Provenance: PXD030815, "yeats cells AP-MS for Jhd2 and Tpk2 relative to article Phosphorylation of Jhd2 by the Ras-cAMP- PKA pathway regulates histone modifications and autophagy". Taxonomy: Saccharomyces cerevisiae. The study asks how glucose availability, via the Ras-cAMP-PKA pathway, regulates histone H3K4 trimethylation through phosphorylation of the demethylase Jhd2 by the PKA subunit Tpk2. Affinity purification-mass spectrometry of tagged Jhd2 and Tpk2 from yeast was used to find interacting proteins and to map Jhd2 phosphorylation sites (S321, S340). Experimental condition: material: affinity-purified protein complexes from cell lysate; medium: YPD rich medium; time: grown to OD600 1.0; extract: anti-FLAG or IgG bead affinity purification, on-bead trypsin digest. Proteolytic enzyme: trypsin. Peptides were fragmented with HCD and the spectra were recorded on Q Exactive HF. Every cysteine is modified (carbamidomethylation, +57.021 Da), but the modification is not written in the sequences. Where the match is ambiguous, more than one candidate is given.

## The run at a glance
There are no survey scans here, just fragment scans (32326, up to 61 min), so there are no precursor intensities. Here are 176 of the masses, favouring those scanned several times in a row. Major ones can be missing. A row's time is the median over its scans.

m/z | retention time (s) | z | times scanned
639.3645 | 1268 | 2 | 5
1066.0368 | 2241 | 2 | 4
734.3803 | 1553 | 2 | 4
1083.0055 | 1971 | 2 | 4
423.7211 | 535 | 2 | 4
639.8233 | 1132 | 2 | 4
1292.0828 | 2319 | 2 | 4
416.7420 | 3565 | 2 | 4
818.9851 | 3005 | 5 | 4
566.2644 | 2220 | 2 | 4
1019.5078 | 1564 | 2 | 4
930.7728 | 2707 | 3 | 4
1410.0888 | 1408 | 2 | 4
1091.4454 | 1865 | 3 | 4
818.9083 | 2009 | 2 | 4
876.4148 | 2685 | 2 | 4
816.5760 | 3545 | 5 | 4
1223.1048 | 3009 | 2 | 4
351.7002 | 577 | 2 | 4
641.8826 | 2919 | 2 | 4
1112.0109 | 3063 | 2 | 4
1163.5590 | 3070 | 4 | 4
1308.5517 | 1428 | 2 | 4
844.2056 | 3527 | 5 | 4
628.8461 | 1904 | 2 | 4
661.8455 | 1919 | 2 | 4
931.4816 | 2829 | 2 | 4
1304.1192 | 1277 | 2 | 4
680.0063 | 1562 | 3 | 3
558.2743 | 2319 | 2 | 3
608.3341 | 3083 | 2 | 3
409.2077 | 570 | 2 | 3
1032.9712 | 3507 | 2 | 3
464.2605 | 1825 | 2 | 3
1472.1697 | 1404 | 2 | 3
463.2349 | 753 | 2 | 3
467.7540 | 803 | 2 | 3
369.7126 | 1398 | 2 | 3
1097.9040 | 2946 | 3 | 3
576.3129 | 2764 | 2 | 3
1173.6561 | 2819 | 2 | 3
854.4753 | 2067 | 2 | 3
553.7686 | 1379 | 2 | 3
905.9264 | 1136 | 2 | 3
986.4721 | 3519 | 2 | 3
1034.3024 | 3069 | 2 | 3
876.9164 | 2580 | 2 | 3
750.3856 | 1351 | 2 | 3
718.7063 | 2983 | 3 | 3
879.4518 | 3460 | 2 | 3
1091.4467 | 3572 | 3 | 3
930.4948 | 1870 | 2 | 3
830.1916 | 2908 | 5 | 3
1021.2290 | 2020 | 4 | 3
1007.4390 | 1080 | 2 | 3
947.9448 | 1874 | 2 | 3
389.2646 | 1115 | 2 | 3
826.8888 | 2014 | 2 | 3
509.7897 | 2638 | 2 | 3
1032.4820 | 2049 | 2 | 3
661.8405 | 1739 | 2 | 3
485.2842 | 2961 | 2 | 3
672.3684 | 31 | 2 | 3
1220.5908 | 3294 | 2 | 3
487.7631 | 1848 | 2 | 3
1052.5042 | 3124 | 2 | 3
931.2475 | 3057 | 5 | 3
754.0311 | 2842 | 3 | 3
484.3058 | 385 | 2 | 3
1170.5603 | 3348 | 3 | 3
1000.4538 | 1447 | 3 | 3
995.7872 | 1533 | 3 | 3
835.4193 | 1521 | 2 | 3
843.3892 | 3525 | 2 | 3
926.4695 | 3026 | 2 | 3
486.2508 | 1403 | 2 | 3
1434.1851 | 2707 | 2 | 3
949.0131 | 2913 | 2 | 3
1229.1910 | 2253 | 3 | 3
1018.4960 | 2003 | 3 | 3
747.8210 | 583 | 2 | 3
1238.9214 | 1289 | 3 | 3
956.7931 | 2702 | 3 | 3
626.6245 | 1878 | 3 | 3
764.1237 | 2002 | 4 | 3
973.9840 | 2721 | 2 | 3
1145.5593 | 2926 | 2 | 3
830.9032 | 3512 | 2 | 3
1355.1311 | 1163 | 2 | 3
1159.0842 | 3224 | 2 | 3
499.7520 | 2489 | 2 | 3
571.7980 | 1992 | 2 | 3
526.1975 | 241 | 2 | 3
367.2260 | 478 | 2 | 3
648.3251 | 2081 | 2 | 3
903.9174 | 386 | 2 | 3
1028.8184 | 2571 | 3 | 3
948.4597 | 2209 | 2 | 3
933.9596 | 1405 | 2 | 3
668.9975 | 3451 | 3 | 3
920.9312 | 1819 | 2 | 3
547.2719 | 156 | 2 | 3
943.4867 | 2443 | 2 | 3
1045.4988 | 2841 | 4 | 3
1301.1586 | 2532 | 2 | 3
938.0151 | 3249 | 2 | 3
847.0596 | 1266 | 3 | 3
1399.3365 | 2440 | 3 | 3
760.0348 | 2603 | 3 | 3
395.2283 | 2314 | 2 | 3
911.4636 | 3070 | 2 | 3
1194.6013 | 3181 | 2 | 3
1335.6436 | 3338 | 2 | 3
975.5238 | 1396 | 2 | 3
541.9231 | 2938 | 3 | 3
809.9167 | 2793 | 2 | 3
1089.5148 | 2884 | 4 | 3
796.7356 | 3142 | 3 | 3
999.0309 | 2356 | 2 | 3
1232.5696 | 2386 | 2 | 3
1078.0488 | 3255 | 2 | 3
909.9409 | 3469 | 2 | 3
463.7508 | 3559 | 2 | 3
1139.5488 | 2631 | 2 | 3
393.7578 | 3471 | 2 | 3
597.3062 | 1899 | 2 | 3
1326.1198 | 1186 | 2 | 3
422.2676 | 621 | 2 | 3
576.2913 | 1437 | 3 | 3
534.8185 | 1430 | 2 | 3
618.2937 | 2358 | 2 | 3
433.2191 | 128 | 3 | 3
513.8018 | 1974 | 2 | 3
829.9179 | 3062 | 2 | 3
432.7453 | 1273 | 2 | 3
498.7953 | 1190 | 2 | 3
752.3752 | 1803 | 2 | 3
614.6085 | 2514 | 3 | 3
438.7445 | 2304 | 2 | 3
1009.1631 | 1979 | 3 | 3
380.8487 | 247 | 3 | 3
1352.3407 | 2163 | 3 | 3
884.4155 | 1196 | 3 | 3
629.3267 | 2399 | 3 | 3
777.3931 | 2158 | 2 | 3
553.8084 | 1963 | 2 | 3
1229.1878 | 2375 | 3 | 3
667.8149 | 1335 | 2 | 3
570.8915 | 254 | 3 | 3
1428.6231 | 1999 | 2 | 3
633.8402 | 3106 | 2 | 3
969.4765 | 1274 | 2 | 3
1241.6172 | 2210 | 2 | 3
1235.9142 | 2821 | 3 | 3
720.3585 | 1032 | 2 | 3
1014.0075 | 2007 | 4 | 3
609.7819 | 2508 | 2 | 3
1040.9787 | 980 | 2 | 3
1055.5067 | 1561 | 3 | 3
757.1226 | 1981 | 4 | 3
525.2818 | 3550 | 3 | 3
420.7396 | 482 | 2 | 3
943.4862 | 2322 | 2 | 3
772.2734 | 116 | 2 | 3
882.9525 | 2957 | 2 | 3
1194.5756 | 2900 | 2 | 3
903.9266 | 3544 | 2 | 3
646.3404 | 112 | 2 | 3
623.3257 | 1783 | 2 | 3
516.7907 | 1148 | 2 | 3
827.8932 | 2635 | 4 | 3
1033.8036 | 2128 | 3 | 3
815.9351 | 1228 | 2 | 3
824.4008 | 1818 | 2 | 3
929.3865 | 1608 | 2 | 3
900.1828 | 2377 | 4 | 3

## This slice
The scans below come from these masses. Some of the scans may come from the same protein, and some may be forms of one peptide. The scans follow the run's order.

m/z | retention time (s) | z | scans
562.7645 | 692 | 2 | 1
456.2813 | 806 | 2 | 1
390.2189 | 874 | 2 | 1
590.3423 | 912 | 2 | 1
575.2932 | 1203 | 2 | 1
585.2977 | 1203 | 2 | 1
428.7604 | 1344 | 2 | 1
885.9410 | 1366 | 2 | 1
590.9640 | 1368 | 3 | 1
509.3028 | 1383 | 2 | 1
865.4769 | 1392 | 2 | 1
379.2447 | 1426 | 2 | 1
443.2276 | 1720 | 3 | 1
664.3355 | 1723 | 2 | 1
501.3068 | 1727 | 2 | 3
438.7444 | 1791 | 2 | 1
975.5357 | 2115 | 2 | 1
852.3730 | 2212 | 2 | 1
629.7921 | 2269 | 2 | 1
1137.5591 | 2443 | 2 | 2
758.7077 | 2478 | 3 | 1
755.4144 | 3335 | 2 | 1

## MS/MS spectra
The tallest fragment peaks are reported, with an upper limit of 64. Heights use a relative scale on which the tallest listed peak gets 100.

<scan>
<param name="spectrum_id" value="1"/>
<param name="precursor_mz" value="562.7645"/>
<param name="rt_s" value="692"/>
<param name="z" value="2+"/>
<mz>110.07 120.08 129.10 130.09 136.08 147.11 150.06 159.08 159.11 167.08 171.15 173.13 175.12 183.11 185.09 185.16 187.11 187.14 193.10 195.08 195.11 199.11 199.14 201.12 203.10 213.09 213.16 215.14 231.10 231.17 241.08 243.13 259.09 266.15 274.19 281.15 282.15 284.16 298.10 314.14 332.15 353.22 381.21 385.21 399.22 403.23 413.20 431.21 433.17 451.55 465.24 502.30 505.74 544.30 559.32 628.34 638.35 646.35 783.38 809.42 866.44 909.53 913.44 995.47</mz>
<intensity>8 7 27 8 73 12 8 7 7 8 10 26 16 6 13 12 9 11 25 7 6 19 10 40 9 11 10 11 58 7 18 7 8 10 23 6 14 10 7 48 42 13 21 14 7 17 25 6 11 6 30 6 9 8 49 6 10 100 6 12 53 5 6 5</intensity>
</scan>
Annotated peaks:
ion	m/z
y1 +R	175.12
y2 +V	274.19
y3 +E	403.23
y4 +V	502.30
y5 +G	559.32
y6 +S	646.35
y7 +Y	809.42
y8 +G	866.44
y9 +E	995.47
b2 +EE	259.09
y6-18	628.34
b2-18	241.08
b3-18	298.10
a2	231.10
internal-GVEV	385.21
immonium Y	136.08
Candidate sequences: {"EEGYSGVEVR": "99%"}
Source protein: Small ribosomal subunit protein uS3 (RPS3, P05750)

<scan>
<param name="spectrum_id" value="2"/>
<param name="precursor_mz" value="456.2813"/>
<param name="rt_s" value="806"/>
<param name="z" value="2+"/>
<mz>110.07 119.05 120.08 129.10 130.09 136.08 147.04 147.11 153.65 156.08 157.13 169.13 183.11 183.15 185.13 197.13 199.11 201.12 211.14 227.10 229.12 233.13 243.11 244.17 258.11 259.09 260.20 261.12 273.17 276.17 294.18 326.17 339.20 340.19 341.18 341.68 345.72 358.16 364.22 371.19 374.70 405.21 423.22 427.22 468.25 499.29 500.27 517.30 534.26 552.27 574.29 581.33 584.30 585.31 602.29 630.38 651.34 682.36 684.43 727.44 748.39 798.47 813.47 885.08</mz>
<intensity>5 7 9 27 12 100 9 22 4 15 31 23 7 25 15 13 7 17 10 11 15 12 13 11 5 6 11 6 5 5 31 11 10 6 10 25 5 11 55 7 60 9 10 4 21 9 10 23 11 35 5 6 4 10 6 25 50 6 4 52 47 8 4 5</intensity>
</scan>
Annotated peaks:
ion	m/z
y1 +K	147.11
y2 +L	260.20
y4 +QE	517.30
y5 +I	630.38
y6 +P	727.44
y6^2	364.22
y7 +A	798.47
b2 +IA	185.13
y1-18	129.10
y1-17	130.09
y4-18	499.29
y4-17	500.27
a2	157.13
internal-PIQ	339.20
internal-PIQE	468.25
internal-PIQEL	581.33
Candidate sequences: {"IAPIQELK": "99%"}
Source protein: Tyrosine--tRNA ligase, cytoplasmic (TYS1, P36421)

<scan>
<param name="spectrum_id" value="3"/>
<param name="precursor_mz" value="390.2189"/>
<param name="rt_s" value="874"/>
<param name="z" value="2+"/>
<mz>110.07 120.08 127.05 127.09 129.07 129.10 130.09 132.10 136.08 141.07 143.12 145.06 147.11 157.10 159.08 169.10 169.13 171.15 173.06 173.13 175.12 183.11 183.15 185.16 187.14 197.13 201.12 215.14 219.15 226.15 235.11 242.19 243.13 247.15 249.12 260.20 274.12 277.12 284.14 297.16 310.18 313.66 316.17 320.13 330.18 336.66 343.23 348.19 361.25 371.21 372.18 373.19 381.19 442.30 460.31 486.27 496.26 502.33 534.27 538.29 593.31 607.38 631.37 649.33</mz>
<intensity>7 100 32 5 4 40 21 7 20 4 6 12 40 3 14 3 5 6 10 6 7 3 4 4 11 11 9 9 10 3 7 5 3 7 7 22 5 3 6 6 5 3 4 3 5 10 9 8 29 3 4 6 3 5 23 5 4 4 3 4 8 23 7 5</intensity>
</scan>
Annotated peaks:
ion	m/z
y1 +K	147.11
y2 +L	260.20
y3 +T	361.25
y4 +V	460.31
y5 +F	607.38
b2 +GD	173.06
b3 +F	320.13
y1-18	129.10
y1-17	130.09
y2-18	242.19
y3-18	343.23
y4-18	442.30
a2	145.06
internal-VT-28	173.13
internal-VT-18	183.11
internal-TL-28	187.14
internal-TL-18	197.13
internal-VT	201.12
internal-TL	215.14
internal-FV-28	219.15
internal-FV	247.15
internal-FVT-18	330.18
internal-FVT	348.19
immonium F	120.08
Candidate sequences: {"GDFVTLK": "95%"}
Source protein: Elongation factor 1 alpha-like protein (HBS1, P32769)

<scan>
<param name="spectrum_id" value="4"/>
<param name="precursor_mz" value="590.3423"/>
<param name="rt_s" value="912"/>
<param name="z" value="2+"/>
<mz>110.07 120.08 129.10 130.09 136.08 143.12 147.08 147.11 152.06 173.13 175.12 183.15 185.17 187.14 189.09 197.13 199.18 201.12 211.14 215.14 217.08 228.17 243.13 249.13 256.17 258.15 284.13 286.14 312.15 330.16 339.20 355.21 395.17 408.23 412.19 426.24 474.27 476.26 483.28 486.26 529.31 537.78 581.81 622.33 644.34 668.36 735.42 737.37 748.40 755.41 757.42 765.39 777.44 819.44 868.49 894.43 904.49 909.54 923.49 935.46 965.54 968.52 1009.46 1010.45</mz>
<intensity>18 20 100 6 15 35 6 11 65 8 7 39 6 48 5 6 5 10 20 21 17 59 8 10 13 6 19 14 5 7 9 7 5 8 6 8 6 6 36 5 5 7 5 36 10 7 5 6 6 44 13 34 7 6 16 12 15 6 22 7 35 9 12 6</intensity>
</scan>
Annotated peaks:
ion	m/z
y1 +K	147.11
y3 +HA	355.21
y7	755.41
y8 +L	868.49
y9 +P	965.54
y9^2	483.28
b2 +TI	215.14
y1-18	129.10
y1-17	130.09
y2-17	201.12
y9-18^2	474.27
b2-18	197.13
a2	187.14
immonium H	110.07
Candidate sequences: {"TIPLSELAHAK": "99%"}
Source protein: Eukaryotic translation initiation factor 4B (TIF3, P34167)

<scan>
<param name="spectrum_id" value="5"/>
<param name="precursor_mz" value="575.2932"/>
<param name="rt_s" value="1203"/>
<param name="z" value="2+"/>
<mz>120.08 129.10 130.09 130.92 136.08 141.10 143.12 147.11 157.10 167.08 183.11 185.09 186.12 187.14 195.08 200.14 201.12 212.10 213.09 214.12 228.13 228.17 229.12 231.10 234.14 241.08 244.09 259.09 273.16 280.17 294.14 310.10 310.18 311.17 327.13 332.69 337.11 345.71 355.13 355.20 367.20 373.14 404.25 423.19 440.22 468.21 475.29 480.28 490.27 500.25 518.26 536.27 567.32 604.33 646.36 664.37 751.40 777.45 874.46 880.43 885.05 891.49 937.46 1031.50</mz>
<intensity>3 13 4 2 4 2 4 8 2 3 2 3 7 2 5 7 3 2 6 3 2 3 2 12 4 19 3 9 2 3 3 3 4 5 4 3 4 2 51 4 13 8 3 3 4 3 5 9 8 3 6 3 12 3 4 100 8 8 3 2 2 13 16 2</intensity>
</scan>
Annotated peaks:
ion	m/z
y1 +K	147.11
y2 +Y	310.18
y3 +G	367.20
y4 +L	480.28
y5 +S	567.32
y6 +P	664.37
y6^2	332.69
y7 +L	777.45
y8 +N	891.49
b2 +EE	259.09
b3 +N	373.14
y1-18	129.10
y1-17	130.09
y6-18	646.36
y8-17	874.46
b2-18	241.08
b3-18	355.13
b4-18	468.21
a2	231.10
internal-PS-28	157.10
internal-PS-18	167.08
internal-SL-18	183.11
internal-PS	185.09
internal-NL-28	200.14
internal-SL	201.12
internal-NL	228.13
internal-EN	244.09
internal-PSLG	355.20
internal-PSLGY	518.26
immonium Y	136.08
Candidate sequences: {"EENLPSLGYK": "99%"}
Source protein: Tyrosine--tRNA ligase, cytoplasmic (TYS1, P36421)

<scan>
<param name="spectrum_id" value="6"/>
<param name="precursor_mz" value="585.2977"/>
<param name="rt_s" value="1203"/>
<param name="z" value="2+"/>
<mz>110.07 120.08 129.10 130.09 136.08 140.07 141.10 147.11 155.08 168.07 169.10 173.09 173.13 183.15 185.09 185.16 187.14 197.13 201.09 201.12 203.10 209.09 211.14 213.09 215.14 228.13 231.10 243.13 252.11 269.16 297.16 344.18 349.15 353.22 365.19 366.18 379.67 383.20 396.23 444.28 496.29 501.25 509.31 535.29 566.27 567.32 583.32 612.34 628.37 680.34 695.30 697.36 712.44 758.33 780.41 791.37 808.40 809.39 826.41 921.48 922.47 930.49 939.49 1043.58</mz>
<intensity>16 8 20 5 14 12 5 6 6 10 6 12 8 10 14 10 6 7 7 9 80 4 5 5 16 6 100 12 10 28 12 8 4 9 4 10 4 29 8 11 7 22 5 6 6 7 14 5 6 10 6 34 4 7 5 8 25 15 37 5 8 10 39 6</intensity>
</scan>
Annotated peaks:
ion	m/z
y2 +HL	269.16
y3 +N	383.20
y4 +I	496.29
y5 +S	583.32
y6 +N	697.36
y7 +E	826.41
y8 +I	939.49
b2 +TE	231.10
b3 +I	344.18
y3-18	365.19
y3-17	366.18
y6-17	680.34
y7-18	808.40
y7-17	809.39
y8-18	921.48
y8-17	922.47
b2-18	213.09
a2	203.10
internal-SI-28	173.13
internal-SI	201.12
internal-EI-28	215.14
internal-IN	228.13
internal-EI	243.13
internal-NH	252.11
immonium H	110.07
Candidate sequences: {"TEIENSINHL": "90%"}
Source protein: Translation machinery-associated protein 17 (TMA17, Q12513)

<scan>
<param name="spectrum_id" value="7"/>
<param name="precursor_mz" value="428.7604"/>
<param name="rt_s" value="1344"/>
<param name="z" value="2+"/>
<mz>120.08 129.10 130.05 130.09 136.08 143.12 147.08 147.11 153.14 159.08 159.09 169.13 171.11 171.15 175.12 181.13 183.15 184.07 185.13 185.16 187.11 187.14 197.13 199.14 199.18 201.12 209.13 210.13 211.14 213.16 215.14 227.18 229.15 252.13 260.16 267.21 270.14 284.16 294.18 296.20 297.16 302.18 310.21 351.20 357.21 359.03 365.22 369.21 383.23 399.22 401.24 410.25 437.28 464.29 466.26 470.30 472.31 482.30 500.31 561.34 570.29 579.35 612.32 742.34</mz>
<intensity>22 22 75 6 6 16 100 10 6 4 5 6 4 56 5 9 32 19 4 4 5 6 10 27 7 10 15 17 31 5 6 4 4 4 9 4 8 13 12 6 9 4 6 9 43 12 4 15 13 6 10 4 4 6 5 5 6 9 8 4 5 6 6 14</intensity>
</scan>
Annotated peaks:
ion	m/z
y1 +Q	147.08
y2 +I	260.16
y3 +P	357.21
y4 +L	470.30
b2 +VV	199.14
b5 +STL	500.31
y1-17	130.05
b2-18	181.13
b4-18	369.21
b5-18	482.30
b6-18	579.35
a2	171.15
a5	472.31
internal-LP-28	183.15
internal-VS	187.11
internal-TL-28	187.14
internal-TL-18	197.13
internal-LP	211.14
internal-TL	215.14
internal-STLP	399.22
internal-VSTL	401.24
Candidate sequences: {"VVSTLPIQ": "98%"}

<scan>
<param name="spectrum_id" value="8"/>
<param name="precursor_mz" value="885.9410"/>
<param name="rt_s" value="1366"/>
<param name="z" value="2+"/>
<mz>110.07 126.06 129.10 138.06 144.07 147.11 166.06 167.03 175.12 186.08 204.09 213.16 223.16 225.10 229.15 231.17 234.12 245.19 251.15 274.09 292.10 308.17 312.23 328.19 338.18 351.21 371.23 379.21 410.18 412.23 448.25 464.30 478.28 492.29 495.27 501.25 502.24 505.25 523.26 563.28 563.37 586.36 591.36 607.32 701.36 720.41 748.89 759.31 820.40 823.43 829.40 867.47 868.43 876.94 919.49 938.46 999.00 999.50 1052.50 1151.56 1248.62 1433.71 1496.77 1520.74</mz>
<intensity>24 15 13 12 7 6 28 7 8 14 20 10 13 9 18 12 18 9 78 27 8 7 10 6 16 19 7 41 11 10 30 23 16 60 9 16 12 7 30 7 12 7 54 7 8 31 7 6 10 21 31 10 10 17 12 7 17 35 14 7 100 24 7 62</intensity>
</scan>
Annotated peaks:
ion	m/z
y1 +R	175.12
y4 +TAT	448.25
y5 +D	563.28
y7 +FI	823.43
y8 +D	938.46
y9 +N	1052.50
y11 +PV	1248.62
y13 +GQ	1433.71
y14 +S	1520.74
y15^2 +H	829.40
b2 +IH	251.15
b3 +S	338.18
b5 +GQ	523.26
y15-18^2	820.40
b5-18	505.25
a2	223.16
a5	495.27
p-18^2	876.94
internal-HS	225.10
internal-HSGQ	410.18
immonium H	110.07
Candidate sequences: {"IHSGQPVNDFIDTATR": "99%"}
Source protein: Small ribosomal subunit protein uS3 (RPS3, P05750)

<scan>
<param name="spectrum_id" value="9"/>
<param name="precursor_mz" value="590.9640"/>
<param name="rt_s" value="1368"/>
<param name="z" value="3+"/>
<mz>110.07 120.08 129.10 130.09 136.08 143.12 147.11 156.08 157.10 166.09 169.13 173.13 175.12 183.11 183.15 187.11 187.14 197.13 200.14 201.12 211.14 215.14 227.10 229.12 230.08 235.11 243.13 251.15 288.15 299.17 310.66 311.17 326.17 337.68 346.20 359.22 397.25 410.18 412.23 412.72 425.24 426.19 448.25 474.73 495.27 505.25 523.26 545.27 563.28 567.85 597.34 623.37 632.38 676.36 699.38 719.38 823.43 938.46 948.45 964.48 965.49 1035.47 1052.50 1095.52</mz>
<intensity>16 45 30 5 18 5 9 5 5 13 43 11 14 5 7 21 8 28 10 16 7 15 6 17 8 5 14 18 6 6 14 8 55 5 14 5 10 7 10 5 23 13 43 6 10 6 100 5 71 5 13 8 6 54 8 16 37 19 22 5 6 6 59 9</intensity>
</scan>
The same neutral mass as scan 8, in a different charge state and at about the same time. The peaks in common include that scan's b2, b5, y1, y4, y5, y7, y8 and y9.
Annotated peaks:
ion	m/z
y1 +R	175.12
y4 +TAT	448.25
y5 +D	563.28
y6 +I	676.36
y7 +F	823.43
y8 +D	938.46
y9 +N	1052.50
b2 +IH	251.15
b5 +SGQ	523.26
b6^2 +P	310.66
b7 +V	719.38
b9 +ND	948.45
b9^2	474.73
b10 +F	1095.52
y5-18	545.27
y9-17	1035.47
b5-18	505.25
a5	495.27
internal-PV-28	169.13
internal-PV	197.13
internal-ID-28	201.12
internal-ID	229.12
internal-ND	230.08
internal-HSGQ	410.18
immonium H	110.07
immonium F	120.08
Candidate sequences: {"IHSGQPVNDFIDTATR": "99%"}
Source protein: Small ribosomal subunit protein uS3 (RPS3, P05750)

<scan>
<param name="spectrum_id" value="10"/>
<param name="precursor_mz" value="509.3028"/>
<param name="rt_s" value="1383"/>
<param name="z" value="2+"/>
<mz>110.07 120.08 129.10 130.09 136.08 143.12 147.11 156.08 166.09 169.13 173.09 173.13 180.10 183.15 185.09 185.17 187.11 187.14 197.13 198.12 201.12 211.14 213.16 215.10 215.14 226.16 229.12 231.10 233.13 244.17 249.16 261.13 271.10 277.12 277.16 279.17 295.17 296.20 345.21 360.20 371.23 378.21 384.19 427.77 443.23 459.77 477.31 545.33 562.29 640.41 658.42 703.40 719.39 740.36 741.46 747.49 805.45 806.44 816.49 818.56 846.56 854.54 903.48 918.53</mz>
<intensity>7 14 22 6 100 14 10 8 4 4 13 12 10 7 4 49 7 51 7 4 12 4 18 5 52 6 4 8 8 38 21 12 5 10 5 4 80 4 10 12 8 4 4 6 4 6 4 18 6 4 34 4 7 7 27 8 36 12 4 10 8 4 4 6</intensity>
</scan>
Annotated peaks:
ion	m/z
y1 +K	147.11
y2 +P	244.17
y3 +T	345.21
y5 +SL	545.33
y6 +I	658.42
y7 +M(+15.99)	805.45
y8 +L	918.53
y8^2	459.77
b2 +VL	213.16
b3 +M(+15.99)	360.20
y1-18	129.10
y1-17	130.09
y2-18	226.16
y6-18	640.41
y7-64	741.46
y8-64	854.54
y8-64^2	427.77
b3-64	296.20
a2	185.17
p-64^2	477.31
Candidate sequences: {"VLM(+15.99)ISLTPK": "99%"}

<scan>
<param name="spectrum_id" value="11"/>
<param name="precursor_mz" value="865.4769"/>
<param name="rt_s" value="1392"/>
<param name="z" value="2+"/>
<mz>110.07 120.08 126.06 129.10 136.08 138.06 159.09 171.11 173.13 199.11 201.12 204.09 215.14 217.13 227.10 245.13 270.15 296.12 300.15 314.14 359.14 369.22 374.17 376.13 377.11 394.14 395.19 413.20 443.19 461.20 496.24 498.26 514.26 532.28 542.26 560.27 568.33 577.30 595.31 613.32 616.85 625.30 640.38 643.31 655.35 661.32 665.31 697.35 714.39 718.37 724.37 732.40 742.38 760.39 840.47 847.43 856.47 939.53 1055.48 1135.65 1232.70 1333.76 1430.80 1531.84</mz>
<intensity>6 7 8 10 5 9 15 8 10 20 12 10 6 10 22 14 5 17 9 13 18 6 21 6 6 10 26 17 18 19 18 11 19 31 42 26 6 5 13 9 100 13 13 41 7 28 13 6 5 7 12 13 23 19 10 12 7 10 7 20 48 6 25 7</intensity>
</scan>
Annotated peaks:
ion	m/z
y6	640.38
y8 +AE	840.47
y9 +V	939.53
y11 +PV	1135.65
y11^2	568.33
y12 +P	1232.70
y12^2	616.85
y13 +T	1333.76
y14 +P	1430.80
y15 +T	1531.84
b2 +TP	199.11
b3 +T	300.15
b5 +PT	498.26
b6 +P	595.31
b6-18	577.30
a2	171.11
p-18^2	856.47
internal-PAIS	369.22
Candidate sequences: {"TPTPTPPVVAEPAISPR": "99%"}
Source protein: Protein SLA2 (SLA2, P33338)

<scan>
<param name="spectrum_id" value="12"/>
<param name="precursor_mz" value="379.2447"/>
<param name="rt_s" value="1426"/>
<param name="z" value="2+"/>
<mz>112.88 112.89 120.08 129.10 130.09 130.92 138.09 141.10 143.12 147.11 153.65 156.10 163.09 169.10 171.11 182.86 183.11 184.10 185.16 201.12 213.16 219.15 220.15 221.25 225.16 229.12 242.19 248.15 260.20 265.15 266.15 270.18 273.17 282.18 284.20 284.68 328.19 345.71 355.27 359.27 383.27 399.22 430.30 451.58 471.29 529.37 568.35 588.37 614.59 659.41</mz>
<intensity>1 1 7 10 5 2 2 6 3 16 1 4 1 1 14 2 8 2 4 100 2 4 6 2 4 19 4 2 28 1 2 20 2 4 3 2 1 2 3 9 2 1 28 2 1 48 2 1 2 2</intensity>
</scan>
Annotated peaks:
ion	m/z
y1 +K	147.11
y2 +L	260.20
y3 +V	359.27
y4 +A	430.30
y5 +V	529.37
b2 +DL	229.12
b3 +V	328.19
b4 +A	399.22
y1-18	129.10
y1-17	130.09
y2-18	242.19
a2	201.12
internal-VA-28	143.12
internal-VA	171.11
internal-LV-28	185.16
internal-LV	213.16
internal-VAV	270.18
internal-LVA	284.20
internal-LVAV	383.27
Candidate sequences: {"DLVAVLK": "98%"}
Source protein: Eukaryotic translation initiation factor 4B (TIF3, P34167)

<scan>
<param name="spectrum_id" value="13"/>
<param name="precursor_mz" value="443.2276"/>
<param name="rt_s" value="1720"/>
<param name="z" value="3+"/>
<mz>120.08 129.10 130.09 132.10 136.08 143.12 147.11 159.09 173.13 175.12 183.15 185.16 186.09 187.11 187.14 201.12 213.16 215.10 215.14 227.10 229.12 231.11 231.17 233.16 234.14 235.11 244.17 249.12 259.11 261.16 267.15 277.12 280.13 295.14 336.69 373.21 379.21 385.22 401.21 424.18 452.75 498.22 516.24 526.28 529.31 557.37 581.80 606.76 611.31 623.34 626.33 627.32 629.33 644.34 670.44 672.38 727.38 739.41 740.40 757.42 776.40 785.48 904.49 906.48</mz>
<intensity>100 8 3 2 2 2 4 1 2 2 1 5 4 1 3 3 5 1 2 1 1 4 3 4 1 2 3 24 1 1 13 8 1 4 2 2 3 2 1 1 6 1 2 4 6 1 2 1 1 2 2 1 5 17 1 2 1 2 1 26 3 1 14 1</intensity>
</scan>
Annotated peaks:
ion	m/z
y1 +K	147.11
y3 +PE	373.21
y3^2	187.11
y4 +R	529.31
y5 +D	644.34
y6 +I	757.42
y6^2	379.21
y7 +F	904.49
y7^2	452.75
y8^2 +F	526.28
b2 +FE	277.12
b3 +F	424.18
y1-18	129.10
y1-17	130.09
y5-18	626.33
y6-18	739.41
y6-17	740.40
y9-18^2	581.80
b2-18	259.11
a2	249.12
internal-ID-28	201.12
internal-PE	227.10
internal-ID	229.12
internal-FI-28	233.16
internal-FI	261.16
internal-FF-28	267.15
internal-FF	295.14
internal-IDR	385.22
immonium F	120.08
Candidate sequences: {"FEFFIDRPEK": "99%"}
Source protein: Tyrosine--tRNA ligase, cytoplasmic (TYS1, P36421)

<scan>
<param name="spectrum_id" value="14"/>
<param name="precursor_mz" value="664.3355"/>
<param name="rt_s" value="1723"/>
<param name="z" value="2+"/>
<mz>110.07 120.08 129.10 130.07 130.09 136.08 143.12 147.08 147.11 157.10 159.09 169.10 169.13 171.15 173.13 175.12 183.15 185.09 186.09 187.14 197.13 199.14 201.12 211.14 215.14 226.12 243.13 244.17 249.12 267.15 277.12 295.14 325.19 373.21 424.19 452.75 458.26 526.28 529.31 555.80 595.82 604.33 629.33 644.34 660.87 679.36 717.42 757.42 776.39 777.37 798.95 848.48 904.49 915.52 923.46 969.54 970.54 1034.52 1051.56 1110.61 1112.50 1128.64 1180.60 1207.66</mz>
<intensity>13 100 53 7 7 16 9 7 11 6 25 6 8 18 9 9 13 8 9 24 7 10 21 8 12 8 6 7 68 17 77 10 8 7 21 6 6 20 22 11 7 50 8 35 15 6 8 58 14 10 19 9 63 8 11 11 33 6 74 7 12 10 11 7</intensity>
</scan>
Same neutral mass as scan 13, in a different charge state and at about the same time. Recurring here: that scan's y1, y3, y4, y5, y6, y7, y7^2 and y8^2.
Annotated peaks:
ion	m/z
y1 +K	147.11
y3 +PE	373.21
y4 +R	529.31
y5 +D	644.34
y6 +I	757.42
y7 +F	904.49
y7^2	452.75
y8 +F	1051.56
y8^2	526.28
y9 +E	1180.60
b2 +FE	277.12
b3 +F	424.19
y1-18	129.10
y1-17	130.09
a2	249.12
internal-FF-28	267.15
internal-FF	295.14
immonium F	120.08
Candidate sequences: {"FEFFIDRPEK": "99%"}
Source protein: Tyrosine--tRNA ligase, cytoplasmic (TYS1, P36421)

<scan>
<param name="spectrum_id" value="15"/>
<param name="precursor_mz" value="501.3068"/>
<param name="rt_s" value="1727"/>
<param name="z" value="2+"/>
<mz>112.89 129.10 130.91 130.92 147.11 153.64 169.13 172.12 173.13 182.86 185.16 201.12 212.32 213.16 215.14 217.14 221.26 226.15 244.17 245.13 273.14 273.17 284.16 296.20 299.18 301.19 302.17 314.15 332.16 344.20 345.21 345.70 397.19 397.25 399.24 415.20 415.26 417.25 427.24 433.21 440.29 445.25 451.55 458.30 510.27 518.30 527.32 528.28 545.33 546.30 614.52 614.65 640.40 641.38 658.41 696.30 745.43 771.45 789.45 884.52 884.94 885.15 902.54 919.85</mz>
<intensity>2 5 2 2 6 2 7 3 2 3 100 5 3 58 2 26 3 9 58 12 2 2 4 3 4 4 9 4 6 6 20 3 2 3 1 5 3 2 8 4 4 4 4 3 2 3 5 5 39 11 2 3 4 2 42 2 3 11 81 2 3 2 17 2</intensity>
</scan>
Relative to scan 10, this peptide measures about 15.99 Da lighter. The peaks in common include that scan's b2, y1, y2, y3, y5 and y6. Moved by the same mass: that scan's b3 to 344.20, y7 to 789.45, y8 to 902.54.
Annotated peaks:
ion	m/z
y1 +K	147.11
y2 +P	244.17
y3 +T	345.21
y4 +L	458.30
y5 +S	545.33
y5^2	273.17
y6 +I	658.41
y7 +M	789.45
y8 +L	902.54
b2 +VL	213.16
b3 +M	344.20
y1-18	129.10
y2-18	226.15
y4-18	440.29
y5-18	527.32
y6-18	640.40
y6-17	641.38
y7-18	771.45
y8-18	884.52
a2	185.16
internal-IS-28	173.13
internal-IS	201.12
internal-LT	215.14
internal-LM-28	217.14
internal-LM	245.13
internal-SLT-18	284.16
internal-SLT	302.17
internal-MIS-18	314.15
internal-MIS	332.16
internal-ISLT	415.26
Candidate sequences: {"VLMISLTPK": "99%"}

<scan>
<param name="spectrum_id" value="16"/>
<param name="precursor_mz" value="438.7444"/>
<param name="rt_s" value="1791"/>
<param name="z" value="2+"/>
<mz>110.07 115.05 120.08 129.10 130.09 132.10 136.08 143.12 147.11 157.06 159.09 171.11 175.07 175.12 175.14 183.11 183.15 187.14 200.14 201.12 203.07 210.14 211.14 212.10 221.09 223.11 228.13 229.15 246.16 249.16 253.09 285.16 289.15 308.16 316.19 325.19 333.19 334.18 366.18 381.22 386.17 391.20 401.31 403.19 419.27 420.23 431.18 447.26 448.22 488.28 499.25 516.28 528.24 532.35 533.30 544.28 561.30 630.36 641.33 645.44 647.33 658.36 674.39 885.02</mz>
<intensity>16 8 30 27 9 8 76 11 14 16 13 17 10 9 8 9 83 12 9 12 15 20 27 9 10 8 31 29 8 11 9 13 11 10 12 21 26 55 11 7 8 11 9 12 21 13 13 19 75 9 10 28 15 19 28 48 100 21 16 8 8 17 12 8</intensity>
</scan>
Annotated peaks:
ion	m/z
y3 +PTV	316.19
b3 +YIN	391.20
b4 +G	448.22
b5 +L	561.30
b6 +P	658.36
y2-18	201.12
b5-17	544.28
b6-17	641.33
a2	249.16
a4	420.23
a6	630.36
internal-ING	285.16
immonium Y	136.08
Candidate sequences: {"YINGLPTV": "85%"}
Source protein: Protein ARG5,6, mitochondrial (ARG5,6, Q01217)

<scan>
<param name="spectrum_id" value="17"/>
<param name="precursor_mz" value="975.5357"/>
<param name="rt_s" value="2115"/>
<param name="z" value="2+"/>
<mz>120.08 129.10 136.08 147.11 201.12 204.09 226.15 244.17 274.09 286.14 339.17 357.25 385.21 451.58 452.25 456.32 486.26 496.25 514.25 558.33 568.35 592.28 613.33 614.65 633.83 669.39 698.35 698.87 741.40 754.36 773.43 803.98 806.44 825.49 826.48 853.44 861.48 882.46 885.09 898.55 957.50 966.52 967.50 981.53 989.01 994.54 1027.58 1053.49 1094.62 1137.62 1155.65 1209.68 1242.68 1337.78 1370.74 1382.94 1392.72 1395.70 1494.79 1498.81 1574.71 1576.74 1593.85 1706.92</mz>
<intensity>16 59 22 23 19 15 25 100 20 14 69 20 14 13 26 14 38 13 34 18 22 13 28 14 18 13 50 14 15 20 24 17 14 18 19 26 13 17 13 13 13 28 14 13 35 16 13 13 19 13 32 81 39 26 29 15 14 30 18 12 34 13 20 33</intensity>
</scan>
Annotated peaks:
ion	m/z
y1 +K	147.11
y2 +P	244.17
y3 +L	357.25
y4 +V	456.32
y11	1209.68
y12 +K	1337.78
y12^2	669.39
y15^2 +GLV	803.98
y16^2 +D	861.48
b5	514.25
b6 +V	613.33
b7 +K	741.40
b9 +PE	967.50
b11 +AV	1137.62
b12^2 +E	633.83
b13 +E	1395.70
b13^2	698.35
b14 +V	1494.79
b15 +V	1593.85
b16 +L	1706.92
y1-18	129.10
y2-18	226.15
y10-18	1094.62
a2	201.12
a5	486.26
p-18^2	966.52
internal-DGL	286.14
internal-DGLV	385.21
Candidate sequences: {"VEDGLVKPEAVEEVVLPK": "90%"}
Source protein: Eukaryotic translation initiation factor 4B (TIF3, P34167)

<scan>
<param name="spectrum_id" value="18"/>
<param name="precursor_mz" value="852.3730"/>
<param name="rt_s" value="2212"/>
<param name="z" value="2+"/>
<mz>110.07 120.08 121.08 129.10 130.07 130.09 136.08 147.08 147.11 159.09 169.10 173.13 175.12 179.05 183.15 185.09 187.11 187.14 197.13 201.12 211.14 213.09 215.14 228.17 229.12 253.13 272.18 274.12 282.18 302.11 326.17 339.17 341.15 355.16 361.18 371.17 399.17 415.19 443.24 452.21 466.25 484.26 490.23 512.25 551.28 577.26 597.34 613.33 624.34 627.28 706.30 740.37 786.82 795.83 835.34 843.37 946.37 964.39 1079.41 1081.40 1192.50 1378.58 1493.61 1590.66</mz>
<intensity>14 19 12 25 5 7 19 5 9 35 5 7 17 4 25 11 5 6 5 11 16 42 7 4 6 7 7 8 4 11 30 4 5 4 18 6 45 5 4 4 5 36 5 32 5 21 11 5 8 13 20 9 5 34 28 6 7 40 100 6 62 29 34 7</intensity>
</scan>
Annotated peaks:
ion	m/z
y1 +R	175.12
y3 +GE	361.18
y4 +E	490.23
y5 +S	577.26
y6 +E	706.30
y7 +E	835.34
y8 +E	964.39
y9 +D	1079.41
y10 +L	1192.50
y11 +W	1378.58
y12 +D	1493.61
y13 +P	1590.66
y13^2	795.83
b2 +LP	211.14
b3 +D	326.17
b4 +W	512.25
b6 +LD	740.37
y13-18^2	786.82
a2	183.15
a4	484.26
p-18^2	843.37
internal-PD-28	185.09
internal-LD-28	201.12
internal-PD	213.09
internal-LD	229.12
internal-DW-28	274.12
internal-DW	302.11
internal-PDW	399.17
internal-PDWLD	627.28
immonium W	159.09
Candidate sequences: {"LPDWLDEEESEGER": "99%"}
Source protein: Elongation factor 1 alpha-like protein (HBS1, P32769)

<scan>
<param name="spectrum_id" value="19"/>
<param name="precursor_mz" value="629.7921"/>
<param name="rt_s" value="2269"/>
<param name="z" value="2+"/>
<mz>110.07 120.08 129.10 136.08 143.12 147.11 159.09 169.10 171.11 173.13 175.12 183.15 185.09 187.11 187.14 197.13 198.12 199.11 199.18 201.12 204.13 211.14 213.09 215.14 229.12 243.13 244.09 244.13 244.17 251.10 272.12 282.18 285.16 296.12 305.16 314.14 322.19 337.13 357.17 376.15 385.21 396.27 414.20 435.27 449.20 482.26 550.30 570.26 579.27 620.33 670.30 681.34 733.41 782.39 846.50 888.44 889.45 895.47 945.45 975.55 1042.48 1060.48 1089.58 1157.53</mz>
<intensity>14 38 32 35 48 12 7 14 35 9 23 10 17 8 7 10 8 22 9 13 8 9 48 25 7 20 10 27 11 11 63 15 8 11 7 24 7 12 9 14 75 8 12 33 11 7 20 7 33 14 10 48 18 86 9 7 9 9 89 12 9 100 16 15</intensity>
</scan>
Annotated peaks:
ion	m/z
y1 +R	175.12
y2 +F	322.19
y3 +I	435.27
y4 +D	550.30
y5 +M	681.34
y6 +T	782.39
y7 +Y	945.45
y8 +D	1060.48
y9 +P	1157.53
y9^2	579.27
b2 +TP	199.11
b3 +D	314.14
y2-17	305.16
y8-18	1042.48
y9-18^2	570.26
b3-18	296.12
a2	171.11
internal-PD-28	185.09
internal-DI-28	201.12
internal-PD	213.09
internal-DI	229.12
internal-PDY	376.15
immonium F	120.08
immonium Y	136.08
Candidate sequences: {"TPDYTMDIFR": "99%"}
Source protein: Tyrosine--tRNA ligase, cytoplasmic (TYS1, P36421)

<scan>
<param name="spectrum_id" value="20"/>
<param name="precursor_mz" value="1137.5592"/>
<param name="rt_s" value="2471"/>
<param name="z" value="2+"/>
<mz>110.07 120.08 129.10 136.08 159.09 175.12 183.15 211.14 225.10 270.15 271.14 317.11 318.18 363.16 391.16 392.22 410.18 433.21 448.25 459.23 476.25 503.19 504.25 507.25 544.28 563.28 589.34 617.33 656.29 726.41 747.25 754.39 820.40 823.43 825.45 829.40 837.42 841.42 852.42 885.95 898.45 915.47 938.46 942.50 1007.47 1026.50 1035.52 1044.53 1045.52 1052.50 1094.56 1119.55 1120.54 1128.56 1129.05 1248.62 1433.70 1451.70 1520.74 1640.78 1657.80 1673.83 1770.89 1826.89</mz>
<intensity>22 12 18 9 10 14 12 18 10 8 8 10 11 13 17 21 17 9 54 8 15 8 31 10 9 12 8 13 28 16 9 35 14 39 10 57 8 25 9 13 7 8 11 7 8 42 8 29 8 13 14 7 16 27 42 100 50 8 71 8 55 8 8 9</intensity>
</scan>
Relative to scan 9, the neutral mass is about 503.23 Da heavier. Shared peaks include that scan's y1, y4, y5, y7, y8 and y9. Moved by the same mass: scan 9's b2 to 754.39 (b7 here), b5 to 1026.50 (b10 here), b9 to 1451.70 (b14 here).
Annotated peaks:
ion	m/z
y1 +R	175.12
y4 +TAT	448.25
y5 +D	563.28
y7 +FI	823.43
y8 +D	938.46
y9 +N	1052.50
y11 +PV	1248.62
y13 +GQ	1433.70
y14 +S	1520.74
y15 +H	1657.80
y15^2	829.40
y16 +I	1770.89
y16^2	885.95
y19^2 +GFL	1044.53
b4	391.16
b5 +L	504.25
b6 +I	617.33
b7 +H	754.39
b8 +S	841.42
b9 +G	898.45
b10 +Q	1026.50
b14	1451.70
b17 +FID	1826.89
y15-17	1640.78
y15-18^2	820.40
y19-18^2	1035.52
a5	476.25
a6	589.34
p-18^2	1128.56
p-17^2	1129.05
internal-HS	225.10
internal-GFL	318.18
internal-HSGQ	410.18
internal-DGFL	433.21
immonium H	110.07
immonium F	120.08
Candidate sequences: {"ADGFLIHSGQPVNDFIDTATR": "99%"}
Source protein: Small ribosomal subunit protein uS3 (RPS3, P05750)

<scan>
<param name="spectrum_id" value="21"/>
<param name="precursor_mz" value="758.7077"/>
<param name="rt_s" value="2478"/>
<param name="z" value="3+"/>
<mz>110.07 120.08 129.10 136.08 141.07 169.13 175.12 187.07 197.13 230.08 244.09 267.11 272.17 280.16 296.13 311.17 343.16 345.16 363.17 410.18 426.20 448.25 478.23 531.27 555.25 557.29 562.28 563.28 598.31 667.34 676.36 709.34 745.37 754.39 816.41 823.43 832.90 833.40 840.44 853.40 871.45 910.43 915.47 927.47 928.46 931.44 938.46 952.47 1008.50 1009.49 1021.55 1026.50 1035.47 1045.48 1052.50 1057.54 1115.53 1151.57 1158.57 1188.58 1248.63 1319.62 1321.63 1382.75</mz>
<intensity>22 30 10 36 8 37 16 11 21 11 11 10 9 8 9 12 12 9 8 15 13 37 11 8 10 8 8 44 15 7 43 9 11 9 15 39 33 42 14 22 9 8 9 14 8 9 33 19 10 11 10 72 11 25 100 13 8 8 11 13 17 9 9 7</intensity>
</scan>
Same neutral mass as scan 20, at another charge and at about the same time. Shared peaks include scan 20's b10, y1, y4, y5, y7, y8, y9 and y11.
Annotated peaks:
ion	m/z
y1 +R	175.12
y4 +TAT	448.25
y5 +D	563.28
y6 +I	676.36
y7 +F	823.43
y8 +D	938.46
y9 +N	1052.50
y10 +V	1151.57
y11 +P	1248.63
b2 +AD	187.07
b3 +G	244.09
b7	754.39
b10 +SGQ	1026.50
b11^2 +P	562.28
y9-17	1035.47
b10-18	1008.50
b10-17	1009.49
internal-PV-28	169.13
internal-PV	197.13
internal-ND	230.08
internal-PVN	311.17
internal-PVND	426.20
immonium H	110.07
immonium F	120.08
Candidate sequences: {"ADGFLIHSGQPVNDFIDTATR": "99%"}
Source protein: Small ribosomal subunit protein uS3 (RPS3, P05750)

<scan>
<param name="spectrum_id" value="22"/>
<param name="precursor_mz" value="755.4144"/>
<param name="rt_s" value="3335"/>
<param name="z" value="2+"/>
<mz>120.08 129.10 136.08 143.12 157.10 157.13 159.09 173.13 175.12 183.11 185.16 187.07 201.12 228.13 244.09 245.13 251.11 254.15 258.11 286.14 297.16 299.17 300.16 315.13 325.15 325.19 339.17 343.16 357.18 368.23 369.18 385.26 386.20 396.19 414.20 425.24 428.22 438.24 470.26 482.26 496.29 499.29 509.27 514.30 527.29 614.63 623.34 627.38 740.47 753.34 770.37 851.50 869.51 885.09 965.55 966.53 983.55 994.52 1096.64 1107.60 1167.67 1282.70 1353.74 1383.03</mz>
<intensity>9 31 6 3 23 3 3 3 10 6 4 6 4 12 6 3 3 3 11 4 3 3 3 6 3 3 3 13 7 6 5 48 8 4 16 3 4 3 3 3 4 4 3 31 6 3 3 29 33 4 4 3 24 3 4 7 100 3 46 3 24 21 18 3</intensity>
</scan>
Annotated peaks:
ion	m/z
y1 +R	175.12
y3 +PI	385.26
y4 +E	514.30
y5 +L	627.38
y6 +L	740.47
y7 +E	869.51
y8 +N	983.55
y9 +I	1096.64
y10 +A	1167.67
y11 +D	1282.70
y12 +A	1353.74
b2 +GV	157.10
b3 +A	228.13
b4 +D	343.16
b5 +A	414.20
b6 +I	527.29
b8 +NE	770.37
y4-18	496.29
y7-18	851.50
y8-18	965.55
y8-17	966.53
b4-18	325.15
b5-18	396.19
b6-18	509.27
b8-17	753.34
a2	129.10
a5	386.20
a6	499.29
internal-AD	187.07
internal-NE	244.09
internal-ADA	258.11
internal-VAD	286.14
internal-AIN	299.17
internal-DAI	300.16
internal-INE-18	339.17
internal-INE	357.18
internal-AINE	428.22
internal-INEL	470.26
Candidate sequences: {"GVADAINELLEPIR": "99%"}
Source protein: Tyrosine--tRNA ligase, cytoplasmic (TYS1, P36421)

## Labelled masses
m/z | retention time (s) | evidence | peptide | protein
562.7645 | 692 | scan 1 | EEGYSGVEVR | RPS3
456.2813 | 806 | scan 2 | IAPIQELK | TYS1
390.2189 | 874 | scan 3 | GDFVTLK | HBS1
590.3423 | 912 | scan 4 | TIPLSELAHAK | TIF3
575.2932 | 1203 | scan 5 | EENLPSLGYK | TYS1
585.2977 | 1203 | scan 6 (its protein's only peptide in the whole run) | TEIENSINHL | TMA17 (rests on one peptide)
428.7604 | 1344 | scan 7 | VVSTLPIQ | -
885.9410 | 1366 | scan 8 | IHSGQPVNDFIDTATR | RPS3
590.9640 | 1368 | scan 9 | IHSGQPVNDFIDTATR | RPS3
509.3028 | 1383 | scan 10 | VLM(+15.99)ISLTPK | -
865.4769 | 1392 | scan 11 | TPTPTPPVVAEPAISPR | SLA2
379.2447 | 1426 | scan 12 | DLVAVLK | TIF3
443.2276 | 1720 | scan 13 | FEFFIDRPEK | TYS1
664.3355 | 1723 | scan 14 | FEFFIDRPEK | TYS1
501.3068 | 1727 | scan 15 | VLMISLTPK | -
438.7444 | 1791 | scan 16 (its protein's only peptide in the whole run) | YINGLPTV | ARG5,6 (rests on one peptide)
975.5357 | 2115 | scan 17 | VEDGLVKPEAVEEVVLPK | TIF3
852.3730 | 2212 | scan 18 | LPDWLDEEESEGER | HBS1
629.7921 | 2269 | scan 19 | TPDYTMDIFR | TYS1
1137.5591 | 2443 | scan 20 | ADGFLIHSGQPVNDFIDTATR | RPS3
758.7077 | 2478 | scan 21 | ADGFLIHSGQPVNDFIDTATR | RPS3
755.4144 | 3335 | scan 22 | GVADAINELLEPIR | TYS1

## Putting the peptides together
- Scans 1, 8, 9, 20 and 21: 3 peptides of Small ribosomal subunit protein uS3 (RPS3, P05750). These scans cover residues 31-40 and 153-173 of its 240 residues.
- Scans 2, 5, 13, 14, 19 and 22: 5 peptides of Tyrosine--tRNA ligase, cytoplasmic (TYS1, P36421). These scans cover residues 130-139, 200-209, 273-280, 286-295 and 325-338 of its 394 residues.
- Scans 3 and 18: 2 peptides of Elongation factor 1 alpha-like protein (HBS1, P32769). These scans cover residues 115-128 and 471-477 of its 611 residues.
- Scans 4, 12 and 17: 3 peptides of Eukaryotic translation initiation factor 4B (TIF3, P34167). These scans cover residues 47-57, 121-138 and 159-165 of its 436 residues.